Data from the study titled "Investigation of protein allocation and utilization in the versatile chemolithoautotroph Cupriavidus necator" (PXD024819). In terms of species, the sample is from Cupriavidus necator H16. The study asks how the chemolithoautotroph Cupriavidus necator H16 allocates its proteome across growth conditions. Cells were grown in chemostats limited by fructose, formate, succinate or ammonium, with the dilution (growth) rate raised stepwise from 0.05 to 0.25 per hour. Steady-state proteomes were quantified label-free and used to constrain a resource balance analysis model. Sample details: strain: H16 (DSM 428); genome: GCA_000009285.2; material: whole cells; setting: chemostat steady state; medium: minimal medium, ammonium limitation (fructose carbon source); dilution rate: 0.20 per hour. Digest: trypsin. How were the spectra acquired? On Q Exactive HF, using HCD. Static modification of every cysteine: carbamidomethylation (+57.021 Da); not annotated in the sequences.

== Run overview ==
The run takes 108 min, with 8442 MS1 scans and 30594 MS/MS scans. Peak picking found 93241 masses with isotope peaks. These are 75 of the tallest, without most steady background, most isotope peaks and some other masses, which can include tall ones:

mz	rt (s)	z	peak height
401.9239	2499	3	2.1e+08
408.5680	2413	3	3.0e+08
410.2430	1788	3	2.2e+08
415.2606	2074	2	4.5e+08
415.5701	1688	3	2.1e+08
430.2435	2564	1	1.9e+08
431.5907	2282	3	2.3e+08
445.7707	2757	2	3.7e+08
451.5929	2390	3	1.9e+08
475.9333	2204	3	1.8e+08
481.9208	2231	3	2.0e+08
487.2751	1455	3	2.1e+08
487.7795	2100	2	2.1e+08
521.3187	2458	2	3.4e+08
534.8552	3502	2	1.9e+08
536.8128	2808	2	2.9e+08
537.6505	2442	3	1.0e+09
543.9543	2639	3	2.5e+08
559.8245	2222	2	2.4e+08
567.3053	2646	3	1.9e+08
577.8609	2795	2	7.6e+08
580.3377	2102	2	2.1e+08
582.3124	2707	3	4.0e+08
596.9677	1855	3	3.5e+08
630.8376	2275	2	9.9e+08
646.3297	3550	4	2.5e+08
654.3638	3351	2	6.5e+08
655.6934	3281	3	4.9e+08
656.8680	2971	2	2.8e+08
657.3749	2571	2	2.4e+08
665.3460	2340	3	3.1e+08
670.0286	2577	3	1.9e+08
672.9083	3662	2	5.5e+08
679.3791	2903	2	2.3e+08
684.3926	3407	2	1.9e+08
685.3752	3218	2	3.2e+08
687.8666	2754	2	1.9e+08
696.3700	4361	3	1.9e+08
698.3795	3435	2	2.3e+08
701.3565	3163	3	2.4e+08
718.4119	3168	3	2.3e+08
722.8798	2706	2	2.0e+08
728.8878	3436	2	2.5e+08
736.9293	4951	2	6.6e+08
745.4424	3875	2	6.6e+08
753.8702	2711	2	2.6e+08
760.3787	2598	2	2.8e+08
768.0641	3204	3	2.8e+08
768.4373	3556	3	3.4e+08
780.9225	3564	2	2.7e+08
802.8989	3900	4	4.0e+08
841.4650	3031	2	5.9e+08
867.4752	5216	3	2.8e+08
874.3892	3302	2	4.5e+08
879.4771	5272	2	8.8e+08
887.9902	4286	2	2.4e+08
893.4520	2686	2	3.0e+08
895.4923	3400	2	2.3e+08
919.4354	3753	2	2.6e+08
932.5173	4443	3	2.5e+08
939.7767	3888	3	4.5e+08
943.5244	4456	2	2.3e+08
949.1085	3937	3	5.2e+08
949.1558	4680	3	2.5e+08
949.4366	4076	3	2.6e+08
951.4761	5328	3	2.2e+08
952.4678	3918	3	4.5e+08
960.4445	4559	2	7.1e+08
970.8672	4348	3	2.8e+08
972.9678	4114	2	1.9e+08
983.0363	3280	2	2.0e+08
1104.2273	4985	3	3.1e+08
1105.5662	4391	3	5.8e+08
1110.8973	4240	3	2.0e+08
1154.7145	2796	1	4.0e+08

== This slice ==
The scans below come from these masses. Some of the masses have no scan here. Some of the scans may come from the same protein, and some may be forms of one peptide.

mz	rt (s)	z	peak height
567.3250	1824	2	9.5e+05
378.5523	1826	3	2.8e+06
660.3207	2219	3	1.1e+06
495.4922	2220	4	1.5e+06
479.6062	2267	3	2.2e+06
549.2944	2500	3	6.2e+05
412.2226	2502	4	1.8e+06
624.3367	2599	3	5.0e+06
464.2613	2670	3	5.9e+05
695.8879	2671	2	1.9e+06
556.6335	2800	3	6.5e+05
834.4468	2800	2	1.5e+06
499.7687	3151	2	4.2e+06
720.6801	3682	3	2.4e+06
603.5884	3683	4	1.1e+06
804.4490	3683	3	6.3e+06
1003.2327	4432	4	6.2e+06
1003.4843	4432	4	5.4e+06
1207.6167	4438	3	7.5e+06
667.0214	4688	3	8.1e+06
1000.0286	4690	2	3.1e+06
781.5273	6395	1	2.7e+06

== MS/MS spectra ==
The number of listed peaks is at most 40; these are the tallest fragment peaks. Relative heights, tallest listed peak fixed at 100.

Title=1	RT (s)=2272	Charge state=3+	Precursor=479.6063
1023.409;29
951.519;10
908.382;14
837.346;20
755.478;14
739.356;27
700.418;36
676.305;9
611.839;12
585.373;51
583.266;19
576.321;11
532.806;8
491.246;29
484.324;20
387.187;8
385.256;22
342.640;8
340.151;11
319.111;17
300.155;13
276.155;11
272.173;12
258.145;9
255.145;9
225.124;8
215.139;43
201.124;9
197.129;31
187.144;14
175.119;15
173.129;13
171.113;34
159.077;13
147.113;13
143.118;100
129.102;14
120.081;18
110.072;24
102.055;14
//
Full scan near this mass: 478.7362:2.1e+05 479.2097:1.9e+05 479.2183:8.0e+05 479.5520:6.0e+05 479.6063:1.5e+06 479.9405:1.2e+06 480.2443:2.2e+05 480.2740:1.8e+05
ID: LTASLGGHPAMLLR (probable)
From: Class II aldolase/adducin family protein (H16_A2764, Q0K828)
Peak assignments: 110.072 [H immonium], 175.119 [y1+], 187.144 [a2+], 197.129 [b2-H2O+], 215.139 [b2+], 258.145 [int(SLG)], 532.806 [y10++], 576.321 [y11++], 611.839 [y12++], 700.418 [y6+], 951.519 [y9+]
Further peaks fit a co-eluting peptide: HMVASGVGITVLPR [z=3] - 272.173 [y2+], 385.256 [y3+], 484.324 [y4+], 583.266 [b6+], 585.373 [y5+], 739.356 [b8+], 755.478 [y7+]

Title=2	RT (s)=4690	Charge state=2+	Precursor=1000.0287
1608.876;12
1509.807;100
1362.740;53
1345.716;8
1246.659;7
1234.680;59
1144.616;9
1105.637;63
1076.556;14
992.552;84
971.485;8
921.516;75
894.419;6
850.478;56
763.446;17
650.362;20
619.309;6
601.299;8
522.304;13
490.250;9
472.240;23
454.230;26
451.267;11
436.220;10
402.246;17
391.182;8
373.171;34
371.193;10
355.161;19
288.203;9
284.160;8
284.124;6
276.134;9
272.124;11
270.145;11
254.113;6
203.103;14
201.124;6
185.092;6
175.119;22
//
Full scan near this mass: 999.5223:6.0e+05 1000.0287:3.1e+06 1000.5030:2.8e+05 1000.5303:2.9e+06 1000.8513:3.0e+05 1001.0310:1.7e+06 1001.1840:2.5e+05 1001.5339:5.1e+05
ID: TTSTVFQELAASIQAYLR (confident)
From: 4-hydroxy-3-methylbut-2-en-1-yl diphosphate synthase (flavodoxin) (ispG, Q0K962)
Peak assignments: 175.119 [y1+], 185.092 [b2-H2O+], 201.124 [int(TV)], 203.103 [b2+], 272.124 [b3-H2O+], 276.134 [int(FQ)], 288.203 [y2+], 371.193 [int(QEL)], 373.171 [b4-H2O+], 391.182 [b4+], 451.267 [y3+], 472.240 [b5-H2O+], 490.250 [b5+], 522.304 [y4+], 619.309 [b6-H2O+], 650.362 [y5+], 763.446 [y6+], 850.478 [y7+], 894.419 [b8+], 921.516 [y8+], 992.552 [y9+], 1105.637 [y10+], 1234.680 [y11+], 1345.716 [y12-NH3+], 1362.740 [y12+], 1509.807 [y13+], 1608.876 [y14+]

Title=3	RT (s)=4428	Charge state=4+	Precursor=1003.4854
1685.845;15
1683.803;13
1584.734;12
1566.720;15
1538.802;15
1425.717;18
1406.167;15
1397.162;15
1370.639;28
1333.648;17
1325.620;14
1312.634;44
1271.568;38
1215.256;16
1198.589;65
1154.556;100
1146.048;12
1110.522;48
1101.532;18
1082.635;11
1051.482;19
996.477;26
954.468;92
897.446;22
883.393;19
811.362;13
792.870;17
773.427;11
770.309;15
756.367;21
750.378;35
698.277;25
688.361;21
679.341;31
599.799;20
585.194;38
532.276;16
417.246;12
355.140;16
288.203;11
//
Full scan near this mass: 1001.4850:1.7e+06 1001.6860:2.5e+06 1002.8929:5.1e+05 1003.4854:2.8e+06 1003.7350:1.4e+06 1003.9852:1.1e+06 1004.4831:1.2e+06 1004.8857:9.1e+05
ID: EGWDDLIYTHISATVPGESDHFLINPFGFAFDEIR picked at isotope +2 (probable)
From: Class II aldolase/adducin family protein (H16_A2764, Q0K828)
Peak assignments: 288.203 [y2+], 355.140 [b3-H2O+], 417.246 [y3+], 532.276 [y4+], 585.194 [b5-H2O+], 599.799 [y10++], 679.341 [y5+], 698.277 [b6-H2O+], 750.378 [y6+], 792.870 [b14-H2O++], 811.362 [b7-H2O+], 897.446 [y7+], 954.468 [y8+], 1101.532 [y9+], 1146.048 [y20-NH3++], 1154.556 [y20++], 1198.589 [y10+], 1312.634 [y11+], 1325.620 [b11-H2O+], 1333.648 [y24++], 1397.162 [b25-H2O++], 1406.167 [b25++], 1425.717 [y12+], 1538.802 [y13+], 1584.734 [b14-H2O+], 1683.803 [b15-H2O+]

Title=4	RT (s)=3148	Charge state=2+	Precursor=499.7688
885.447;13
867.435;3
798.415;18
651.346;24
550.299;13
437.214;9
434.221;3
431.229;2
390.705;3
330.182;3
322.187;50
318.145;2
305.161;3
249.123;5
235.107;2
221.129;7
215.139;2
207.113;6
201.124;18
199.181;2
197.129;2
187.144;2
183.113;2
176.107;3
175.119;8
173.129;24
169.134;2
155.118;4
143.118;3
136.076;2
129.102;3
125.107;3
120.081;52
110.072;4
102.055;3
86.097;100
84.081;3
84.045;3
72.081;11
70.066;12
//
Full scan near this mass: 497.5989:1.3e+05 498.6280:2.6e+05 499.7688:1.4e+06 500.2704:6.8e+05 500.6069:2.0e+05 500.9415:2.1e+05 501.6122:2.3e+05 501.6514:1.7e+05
ID: LSFTIDFR (confident)
From: UDP-3-O-acyl-N-acetylglucosamine deacetylase (lpxC, Q0K6N1)
Peak assignments: 86.097 [L/I immonium], 120.081 [F immonium], 173.129 [a2+], 175.119 [y1+], 183.113 [b2-H2O+], 187.144 [int(TI-CO)], 197.129 [int(TI-H2O)], 201.124 [b2+], 207.113 [int(SF-CO)], 215.139 [int(TI)], 221.129 [int(FT-CO)], 235.107 [int(SF)], 249.123 [int(FT)], 305.161 [y2-NH3+], 322.187 [y2+], 330.182 [b3-H2O+], 390.705 [y6-H2O++], 431.229 [b4-H2O+], 434.221 [y7-H2O++], 437.214 [y3+], 550.299 [y4+], 651.346 [y5+], 798.415 [y6+], 867.435 [y7-H2O+], 885.447 [y7+]

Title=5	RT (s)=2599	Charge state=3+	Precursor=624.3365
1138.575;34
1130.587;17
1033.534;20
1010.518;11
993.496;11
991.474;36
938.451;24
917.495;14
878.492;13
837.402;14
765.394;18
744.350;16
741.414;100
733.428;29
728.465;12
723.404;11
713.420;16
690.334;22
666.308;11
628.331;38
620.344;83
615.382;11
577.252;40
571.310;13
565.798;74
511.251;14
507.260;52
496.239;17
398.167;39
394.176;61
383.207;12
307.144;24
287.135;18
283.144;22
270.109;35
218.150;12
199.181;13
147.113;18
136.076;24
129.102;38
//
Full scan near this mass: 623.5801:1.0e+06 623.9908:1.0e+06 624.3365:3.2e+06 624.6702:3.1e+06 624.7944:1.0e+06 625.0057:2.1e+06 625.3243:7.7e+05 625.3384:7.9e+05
ID: KAEEIGLPGDQIILSCK (confident)
From: 4-hydroxy-3-methylbut-2-en-1-yl diphosphate synthase (flavodoxin) (ispG, Q0K962)
Peak assignments: 129.102 [y1-H2O+], 147.113 [y1+], 270.109 [int(PGD)], 307.144 [y2+], 394.176 [y3+], 398.167 [int(PGDQ)], 507.260 [y4+], 511.251 [int(PGDQI)], 565.798 [y10++], 571.310 [b5+], 620.344 [y5+], 628.331 [b6+], 713.420 [a7+], 723.404 [b7-H2O+], 733.428 [y6+], 741.414 [b7+], 993.496 [b10-NH3+], 1010.518 [b10+], 1033.534 [y9+], 1130.587 [y10+], 1138.575 [b11+]

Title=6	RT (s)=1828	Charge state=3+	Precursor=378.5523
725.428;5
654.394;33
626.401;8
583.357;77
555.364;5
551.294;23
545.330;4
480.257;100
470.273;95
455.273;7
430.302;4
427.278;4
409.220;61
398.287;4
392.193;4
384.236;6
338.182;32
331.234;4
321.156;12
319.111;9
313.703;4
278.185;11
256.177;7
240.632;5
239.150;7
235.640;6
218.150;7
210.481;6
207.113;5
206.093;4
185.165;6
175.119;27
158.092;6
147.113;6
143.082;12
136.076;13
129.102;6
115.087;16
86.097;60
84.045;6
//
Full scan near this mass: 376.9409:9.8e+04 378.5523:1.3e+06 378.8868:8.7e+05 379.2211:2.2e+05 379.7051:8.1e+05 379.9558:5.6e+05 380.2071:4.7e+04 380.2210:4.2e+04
ID: VRVDLAAAYR (confident)
From: Class II aldolase/adducin family protein (H16_A2764, Q0K828)
Peak assignments: 86.097 [L/I immonium], 115.087 [int(AA-CO)], 136.076 [Y immonium], 143.082 [int(AA)], 158.092 [y1-NH3+], 175.119 [y1+], 235.640 [b4++], 239.150 [b2-NH3+], 240.632 [y4++], 256.177 [b2+], 321.156 [y2-NH3+], 338.182 [y2+], 392.193 [y3-NH3+], 409.220 [y3+], 470.273 [b4+], 480.257 [y4+], 551.294 [y5+], 555.364 [a5+], 583.357 [b5+], 626.401 [a6+], 654.394 [b6+], 725.428 [b7+]

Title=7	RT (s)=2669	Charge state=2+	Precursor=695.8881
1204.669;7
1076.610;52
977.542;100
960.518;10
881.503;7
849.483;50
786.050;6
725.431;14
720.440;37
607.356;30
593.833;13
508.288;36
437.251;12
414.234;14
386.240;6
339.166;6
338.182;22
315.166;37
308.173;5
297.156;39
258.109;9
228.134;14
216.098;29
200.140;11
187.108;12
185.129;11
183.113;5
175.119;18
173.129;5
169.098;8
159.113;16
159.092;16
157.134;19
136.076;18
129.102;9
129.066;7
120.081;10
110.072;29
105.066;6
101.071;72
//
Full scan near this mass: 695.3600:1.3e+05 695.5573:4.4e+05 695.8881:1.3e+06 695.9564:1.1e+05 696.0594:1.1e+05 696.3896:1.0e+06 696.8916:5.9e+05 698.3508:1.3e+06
ID: VSQVQELVAVYR (confident)
From: 4-hydroxy-3-methylbut-2-en-1-yl diphosphate synthase (flavodoxin) (ispG, Q0K962)
Peak assignments: 101.071 [Q immonium], 136.076 [Y immonium], 159.113 [a2+], 169.098 [b2-H2O+], 175.119 [y1+], 187.108 [b2+], 200.140 [int(QV-CO)], 216.098 [int(SQ)], 228.134 [int(QV)], 258.109 [int(QE)], 297.156 [b3-H2O+], 315.166 [b3+], 338.182 [y2+], 386.240 [a4+], 414.234 [b4+], 437.251 [y3+], 508.288 [y4+], 593.833 [y10-H2O++], 607.356 [y5+], 720.440 [y6+], 849.483 [y7+], 960.518 [y8-NH3+], 977.542 [y8+], 1076.610 [y9+], 1204.669 [y10+]

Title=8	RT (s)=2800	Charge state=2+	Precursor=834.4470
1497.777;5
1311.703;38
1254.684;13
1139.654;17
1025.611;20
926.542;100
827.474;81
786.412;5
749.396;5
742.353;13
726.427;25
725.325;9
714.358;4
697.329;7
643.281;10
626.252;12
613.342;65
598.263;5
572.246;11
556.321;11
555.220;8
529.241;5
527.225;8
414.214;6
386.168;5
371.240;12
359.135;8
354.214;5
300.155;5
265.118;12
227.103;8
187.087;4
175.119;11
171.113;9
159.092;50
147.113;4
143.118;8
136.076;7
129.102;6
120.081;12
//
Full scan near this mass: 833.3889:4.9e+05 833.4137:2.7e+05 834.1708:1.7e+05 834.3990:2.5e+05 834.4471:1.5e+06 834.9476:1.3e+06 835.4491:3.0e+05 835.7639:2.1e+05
ID: VAWGDNVVTIGGGAPVR (confident)
From: 4-hydroxy-3-methylbut-2-en-1-yl diphosphate synthase (flavodoxin) (ispG, Q0K962)
Peak assignments: 143.118 [a2+], 159.092 [W immonium], 171.113 [b2+], 175.119 [y1+], 354.214 [y3-NH3+], 359.135 [int(WGD)], 371.240 [y3+], 386.168 [int(GDNV)], 414.214 [b4+], 529.241 [b5+], 556.321 [y6+], 613.342 [y7+], 626.252 [b6-NH3+], 643.281 [b6+], 714.358 [a7+], 725.325 [b7-NH3+], 726.427 [y8+], 742.353 [b7+], 749.396 [y15++], 827.474 [y9+], 926.542 [y10+], 1025.611 [y11+], 1139.654 [y12+], 1254.684 [y13+], 1311.703 [y14+], 1497.777 [y15+]

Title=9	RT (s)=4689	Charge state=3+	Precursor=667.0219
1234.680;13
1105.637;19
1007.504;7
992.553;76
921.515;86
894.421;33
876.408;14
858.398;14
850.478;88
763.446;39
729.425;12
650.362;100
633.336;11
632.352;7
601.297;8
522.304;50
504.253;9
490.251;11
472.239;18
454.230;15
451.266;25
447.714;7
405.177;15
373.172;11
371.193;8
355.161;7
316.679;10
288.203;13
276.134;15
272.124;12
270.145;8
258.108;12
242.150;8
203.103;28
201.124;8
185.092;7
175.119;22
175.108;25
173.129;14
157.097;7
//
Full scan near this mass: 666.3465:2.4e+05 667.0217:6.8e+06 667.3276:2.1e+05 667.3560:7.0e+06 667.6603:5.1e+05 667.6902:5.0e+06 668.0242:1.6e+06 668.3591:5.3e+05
Same neutral mass as scan 2, in a different charge state and at about the same time. The peaks in common include scan 2's y4+, y5+, y6+, y7+, y8+, y9+, y10+ and y11+.
ID: TTSTVFQELAASIQAYLR (confident)
From: 4-hydroxy-3-methylbut-2-en-1-yl diphosphate synthase (flavodoxin) (ispG, Q0K962)
Peak assignments: 173.129 [int(TV-CO)], 175.108 [a2+], 175.119 [y1+], 185.092 [b2-H2O+], 201.124 [int(TV)], 203.103 [b2+], 242.150 [int(IQ)], 258.108 [int(QE)], 272.124 [b3-H2O+], 276.134 [int(FQ)], 288.203 [y2+], 371.193 [int(QEL)], 373.172 [b4-H2O+], 405.177 [int(FQE)], 451.266 [y3+], 472.239 [b5-H2O+], 490.251 [b5+], 522.304 [y4+], 633.336 [y5-NH3+], 650.362 [y5+], 763.446 [y6+], 850.478 [y7+], 876.408 [b8-H2O+], 894.421 [b8+], 921.515 [y8+], 992.553 [y9+], 1007.504 [b9+], 1105.637 [y10+], 1234.680 [y11+]

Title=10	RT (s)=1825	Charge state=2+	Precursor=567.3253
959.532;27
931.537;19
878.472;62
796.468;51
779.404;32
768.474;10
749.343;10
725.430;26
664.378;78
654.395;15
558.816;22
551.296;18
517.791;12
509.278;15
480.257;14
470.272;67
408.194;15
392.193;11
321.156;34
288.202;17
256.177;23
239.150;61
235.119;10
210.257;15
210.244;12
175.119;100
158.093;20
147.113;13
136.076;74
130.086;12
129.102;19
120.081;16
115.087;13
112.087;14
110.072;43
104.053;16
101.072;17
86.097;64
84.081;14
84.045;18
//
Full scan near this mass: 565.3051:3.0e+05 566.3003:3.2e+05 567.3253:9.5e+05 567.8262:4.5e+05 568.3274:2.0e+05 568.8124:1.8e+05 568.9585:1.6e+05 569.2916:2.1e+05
Same neutral mass as scan 6, in a different charge state and at about the same time. Recurring here: that scan's b2+, b4+, b6+, b7+, y1+, y4+ and y5+.
ID: VRVDLAAAYR (confident)
From: Class II aldolase/adducin family protein (H16_A2764, Q0K828)
Peak assignments: 86.097 [L/I immonium], 112.087 [R-NH3 immonium], 136.076 [Y immonium], 158.093 [y1-NH3+], 175.119 [y1+], 239.150 [b2-NH3+], 256.177 [b2+], 321.156 [y2-NH3+], 392.193 [y3-NH3+], 470.272 [b4+], 480.257 [y4+], 509.278 [y9-NH3++], 517.791 [y9++], 551.296 [y5+], 558.816 [precursor-NH3++], 654.395 [b6+], 664.378 [y6+], 725.430 [b7+], 768.474 [a8+], 779.404 [y7+], 796.468 [b8+], 878.472 [y8+], 931.537 [a9+], 959.532 [b9+]

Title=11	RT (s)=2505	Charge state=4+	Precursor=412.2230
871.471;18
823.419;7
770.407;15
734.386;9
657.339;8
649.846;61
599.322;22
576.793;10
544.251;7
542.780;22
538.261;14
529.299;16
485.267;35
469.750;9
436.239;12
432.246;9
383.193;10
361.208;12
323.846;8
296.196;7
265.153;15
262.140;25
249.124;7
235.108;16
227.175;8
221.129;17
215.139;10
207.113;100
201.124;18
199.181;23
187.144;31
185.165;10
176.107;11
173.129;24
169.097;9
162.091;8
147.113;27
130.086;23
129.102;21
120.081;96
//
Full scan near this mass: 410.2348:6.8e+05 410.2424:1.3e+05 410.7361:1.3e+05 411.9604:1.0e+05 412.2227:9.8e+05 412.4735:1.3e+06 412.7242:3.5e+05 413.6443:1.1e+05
ID: LSFTIDFRHPAVDK (confident)
From: UDP-3-O-acyl-N-acetylglucosamine deacetylase (lpxC, Q0K6N1)
Peak assignments: 120.081 [F immonium], 129.102 [y1-H2O+], 130.086 [y1-NH3+], 147.113 [y1+], 169.097 [int(PA)], 173.129 [a2+], 187.144 [int(TI-CO)], 201.124 [b2+], 207.113 [int(SF-CO)], 215.139 [int(TI)], 221.129 [int(FT-CO)], 235.108 [int(SF)], 249.124 [int(FT)], 262.140 [y2+], 265.153 [y5++], 323.846 [y8+++], 361.208 [y3+], 383.193 [int(PAVD)], 432.246 [y4+], 485.267 [y8++], 529.299 [y5+], 542.780 [y9++], 599.322 [y10++], 649.846 [y11++]

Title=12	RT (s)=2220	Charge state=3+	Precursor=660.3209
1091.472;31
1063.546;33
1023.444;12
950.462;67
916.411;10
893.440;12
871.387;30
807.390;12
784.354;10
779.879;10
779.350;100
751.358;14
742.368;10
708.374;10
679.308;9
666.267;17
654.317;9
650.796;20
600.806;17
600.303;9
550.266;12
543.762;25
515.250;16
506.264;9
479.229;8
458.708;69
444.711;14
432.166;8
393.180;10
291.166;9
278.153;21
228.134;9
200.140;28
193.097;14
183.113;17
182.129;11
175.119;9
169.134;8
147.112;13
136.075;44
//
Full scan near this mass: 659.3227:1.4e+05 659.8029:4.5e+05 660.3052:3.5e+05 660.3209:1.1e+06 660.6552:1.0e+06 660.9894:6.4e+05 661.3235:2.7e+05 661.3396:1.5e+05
ID: RCDYALHLGLTEAGMGSK (confident)
From: 4-hydroxy-3-methylbut-2-en-1-yl diphosphate synthase (flavodoxin) (ispG, Q0K962)
Peak assignments: 136.075 [Y immonium], 147.112 [y1+], 291.166 [y3+], 432.166 [b3+], 458.708 [b7++], 479.229 [y5+], 515.250 [b8++], 543.762 [b9++], 550.266 [y6+], 600.303 [b10++], 600.806 [y12++], 654.317 [precursor-H2O+++], 666.267 [b5+], 679.308 [y7+], 751.358 [a6+], 779.350 [b6+], 893.440 [y9+], 916.411 [b7+], 950.462 [y10+], 1063.546 [y11+]

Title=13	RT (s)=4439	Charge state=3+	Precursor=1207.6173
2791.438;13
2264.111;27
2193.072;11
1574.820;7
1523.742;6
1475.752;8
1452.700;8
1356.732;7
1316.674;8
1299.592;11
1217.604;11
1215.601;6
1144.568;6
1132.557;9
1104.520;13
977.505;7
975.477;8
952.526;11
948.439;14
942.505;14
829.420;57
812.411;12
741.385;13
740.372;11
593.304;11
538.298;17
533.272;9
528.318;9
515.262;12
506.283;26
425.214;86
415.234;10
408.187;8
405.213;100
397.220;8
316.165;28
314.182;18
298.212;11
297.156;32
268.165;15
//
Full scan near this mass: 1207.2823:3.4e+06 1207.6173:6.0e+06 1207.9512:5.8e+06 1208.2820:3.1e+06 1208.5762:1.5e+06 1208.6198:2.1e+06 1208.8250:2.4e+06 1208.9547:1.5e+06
ID: ALLADQEAYELVTFDRVEEAPVAFLPQAQPAFA picked at isotope +1 (probable)
From: UDP-3-O-acyl-N-acetylglucosamine deacetylase (lpxC, Q0K6N1)
Peak assignments: 268.165 [int(APV)], 297.156 [int(PQA)], 298.212 [b3+], 316.165 [int(PAF)], 405.213 [y4+], 415.234 [int(PVAF)], 425.214 [int(PQAQ)], 528.318 [int(PVAFL)], 533.272 [y5+], 593.304 [int(PQAQPA)], 812.411 [b8+], 829.420 [y8+], 942.505 [y9+], 975.477 [b9+], 1104.520 [b10+], 1132.557 [b20++], 1217.604 [b11+], 1316.674 [b12+], 1356.732 [y13+], 2193.072 [b19+], 2264.111 [b20+], 2791.438 [b25+]

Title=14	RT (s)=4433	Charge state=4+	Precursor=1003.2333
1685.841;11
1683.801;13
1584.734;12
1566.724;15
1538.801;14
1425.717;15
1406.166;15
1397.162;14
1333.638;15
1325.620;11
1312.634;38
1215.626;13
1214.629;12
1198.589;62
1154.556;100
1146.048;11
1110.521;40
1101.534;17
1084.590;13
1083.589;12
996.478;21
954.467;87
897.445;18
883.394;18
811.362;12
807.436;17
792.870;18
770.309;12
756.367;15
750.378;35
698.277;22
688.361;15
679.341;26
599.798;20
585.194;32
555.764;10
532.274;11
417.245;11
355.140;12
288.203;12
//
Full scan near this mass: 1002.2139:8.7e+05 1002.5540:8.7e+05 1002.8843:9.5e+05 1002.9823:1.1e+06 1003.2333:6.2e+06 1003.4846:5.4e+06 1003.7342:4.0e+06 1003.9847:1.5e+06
ID: EGWDDLIYTHISATVPGESDHFLINPFGFAFDEIR picked at isotope +1 (probable)
From: Class II aldolase/adducin family protein (H16_A2764, Q0K828)
Peak assignments: 288.203 [y2+], 355.140 [b3-H2O+], 417.245 [y3+], 532.274 [y4+], 585.194 [b5-H2O+], 599.798 [y10++], 679.341 [y5+], 698.277 [b6-H2O+], 750.378 [y6+], 792.870 [b14-H2O++], 811.362 [b7-H2O+], 897.445 [y7+], 954.467 [y8+], 1101.534 [y9+], 1146.048 [y20-NH3++], 1154.556 [y20++], 1198.589 [y10+], 1312.634 [y11+], 1325.620 [b11-H2O+], 1333.638 [y24++], 1397.162 [b25-H2O++], 1406.166 [b25++], 1425.717 [y12+], 1538.801 [y13+], 1584.734 [b14-H2O+], 1683.801 [b15-H2O+]

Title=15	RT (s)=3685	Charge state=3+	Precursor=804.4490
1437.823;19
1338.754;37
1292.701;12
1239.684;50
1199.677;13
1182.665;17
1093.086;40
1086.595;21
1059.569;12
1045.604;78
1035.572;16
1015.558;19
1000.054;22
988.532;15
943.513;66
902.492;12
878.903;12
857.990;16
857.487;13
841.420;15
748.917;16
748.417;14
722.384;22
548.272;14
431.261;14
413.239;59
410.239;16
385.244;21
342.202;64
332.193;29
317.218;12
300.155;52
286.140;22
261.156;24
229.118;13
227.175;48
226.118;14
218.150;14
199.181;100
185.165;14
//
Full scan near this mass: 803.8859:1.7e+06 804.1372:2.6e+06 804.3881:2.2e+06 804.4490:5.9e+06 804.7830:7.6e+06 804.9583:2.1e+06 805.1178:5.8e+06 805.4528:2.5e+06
ID: ILDAIGDLYVVGHPLIGAYVANK (confident)
From: UDP-3-O-acyl-N-acetylglucosamine deacetylase (lpxC, Q0K6N1)
Peak assignments: 199.181 [a2+], 227.175 [b2+], 229.118 [int(LD)], 261.156 [y2+], 286.140 [int(IGD)], 300.155 [int(LDA)], 332.193 [y3+], 342.202 [b3+], 385.244 [a4+], 413.239 [b4+], 431.261 [y4+], 722.384 [y7+], 857.487 [y16++], 857.990 [y16++ isotope], 943.513 [y18++], 1000.054 [y19++], 1035.572 [y20++], 1045.604 [y10+], 1093.086 [y21++], 1182.665 [y11+], 1239.684 [y12+], 1338.754 [y13+], 1437.823 [y14+]
Further peaks fit a co-eluting peptide: LPQALAGVGEWVAGKI [z=2] - 317.218 [y3+], 410.239 [b4+], 1015.558 [y10+], 1086.595 [y11+], 1199.677 [y12+], 1292.701 [b13+]

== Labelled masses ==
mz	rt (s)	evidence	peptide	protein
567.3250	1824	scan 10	VRVDLAAAYR	Class II aldolase/adducin family protein (Q0K828)
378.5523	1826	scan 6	VRVDLAAAYR	Class II aldolase/adducin family protein (Q0K828)
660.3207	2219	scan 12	RCDYALHLGLTEAGMGSK	ispG
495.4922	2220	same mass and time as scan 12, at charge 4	RCDYALHLGLTEAGMGSK	ispG
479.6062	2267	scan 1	LTASLGGHPAMLLR	Class II aldolase/adducin family protein (Q0K828)
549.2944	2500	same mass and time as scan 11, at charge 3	LSFTIDFRHPAVDK	lpxC
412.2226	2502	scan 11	LSFTIDFRHPAVDK	lpxC
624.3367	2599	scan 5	KAEEIGLPGDQIILSCK	ispG
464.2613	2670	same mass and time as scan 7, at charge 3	VSQVQELVAVYR	ispG
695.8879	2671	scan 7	VSQVQELVAVYR	ispG
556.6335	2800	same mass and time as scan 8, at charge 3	VAWGDNVVTIGGGAPVR	ispG
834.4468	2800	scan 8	VAWGDNVVTIGGGAPVR	ispG
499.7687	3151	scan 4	LSFTIDFR	lpxC
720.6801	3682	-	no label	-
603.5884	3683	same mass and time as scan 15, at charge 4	ILDAIGDLYVVGHPLIGAYVANK	lpxC
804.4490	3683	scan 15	ILDAIGDLYVVGHPLIGAYVANK	lpxC
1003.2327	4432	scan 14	EGWDDLIYTHISATVPGESDHFLINPFGFAFDEIR picked at isotope +1	Class II aldolase/adducin family protein (Q0K828)
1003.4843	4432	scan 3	EGWDDLIYTHISATVPGESDHFLINPFGFAFDEIR picked at isotope +2	Class II aldolase/adducin family protein (Q0K828)
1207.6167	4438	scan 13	ALLADQEAYELVTFDRVEEAPVAFLPQAQPAFA picked at isotope +1	lpxC
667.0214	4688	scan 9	TTSTVFQELAASIQAYLR	ispG
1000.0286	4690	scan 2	TTSTVFQELAASIQAYLR	ispG
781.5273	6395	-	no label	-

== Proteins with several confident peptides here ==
- Scans 1, 3, 6, 10 and 14: 3 peptides of Class II aldolase/adducin family protein (H16_A2764, Q0K828). These scans cover residues 25-34, 39-73 and 165-178 of its 258 residues.
- Scans 2, 5, 7, 8, 9 and 12: 5 peptides of 4-hydroxy-3-methylbut-2-en-1-yl diphosphate synthase (flavodoxin) (ispG, Q0K962). These scans cover residues 24-40, 203-231, 236-253 and 318-335 of its 430 residues.
- Scans 4, 11, 13 and 15: 4 peptides of UDP-3-O-acyl-N-acetylglucosamine deacetylase (lpxC, Q0K6N1). These scans cover residues 154-167, 239-261 and 273-305 of its 305 residues.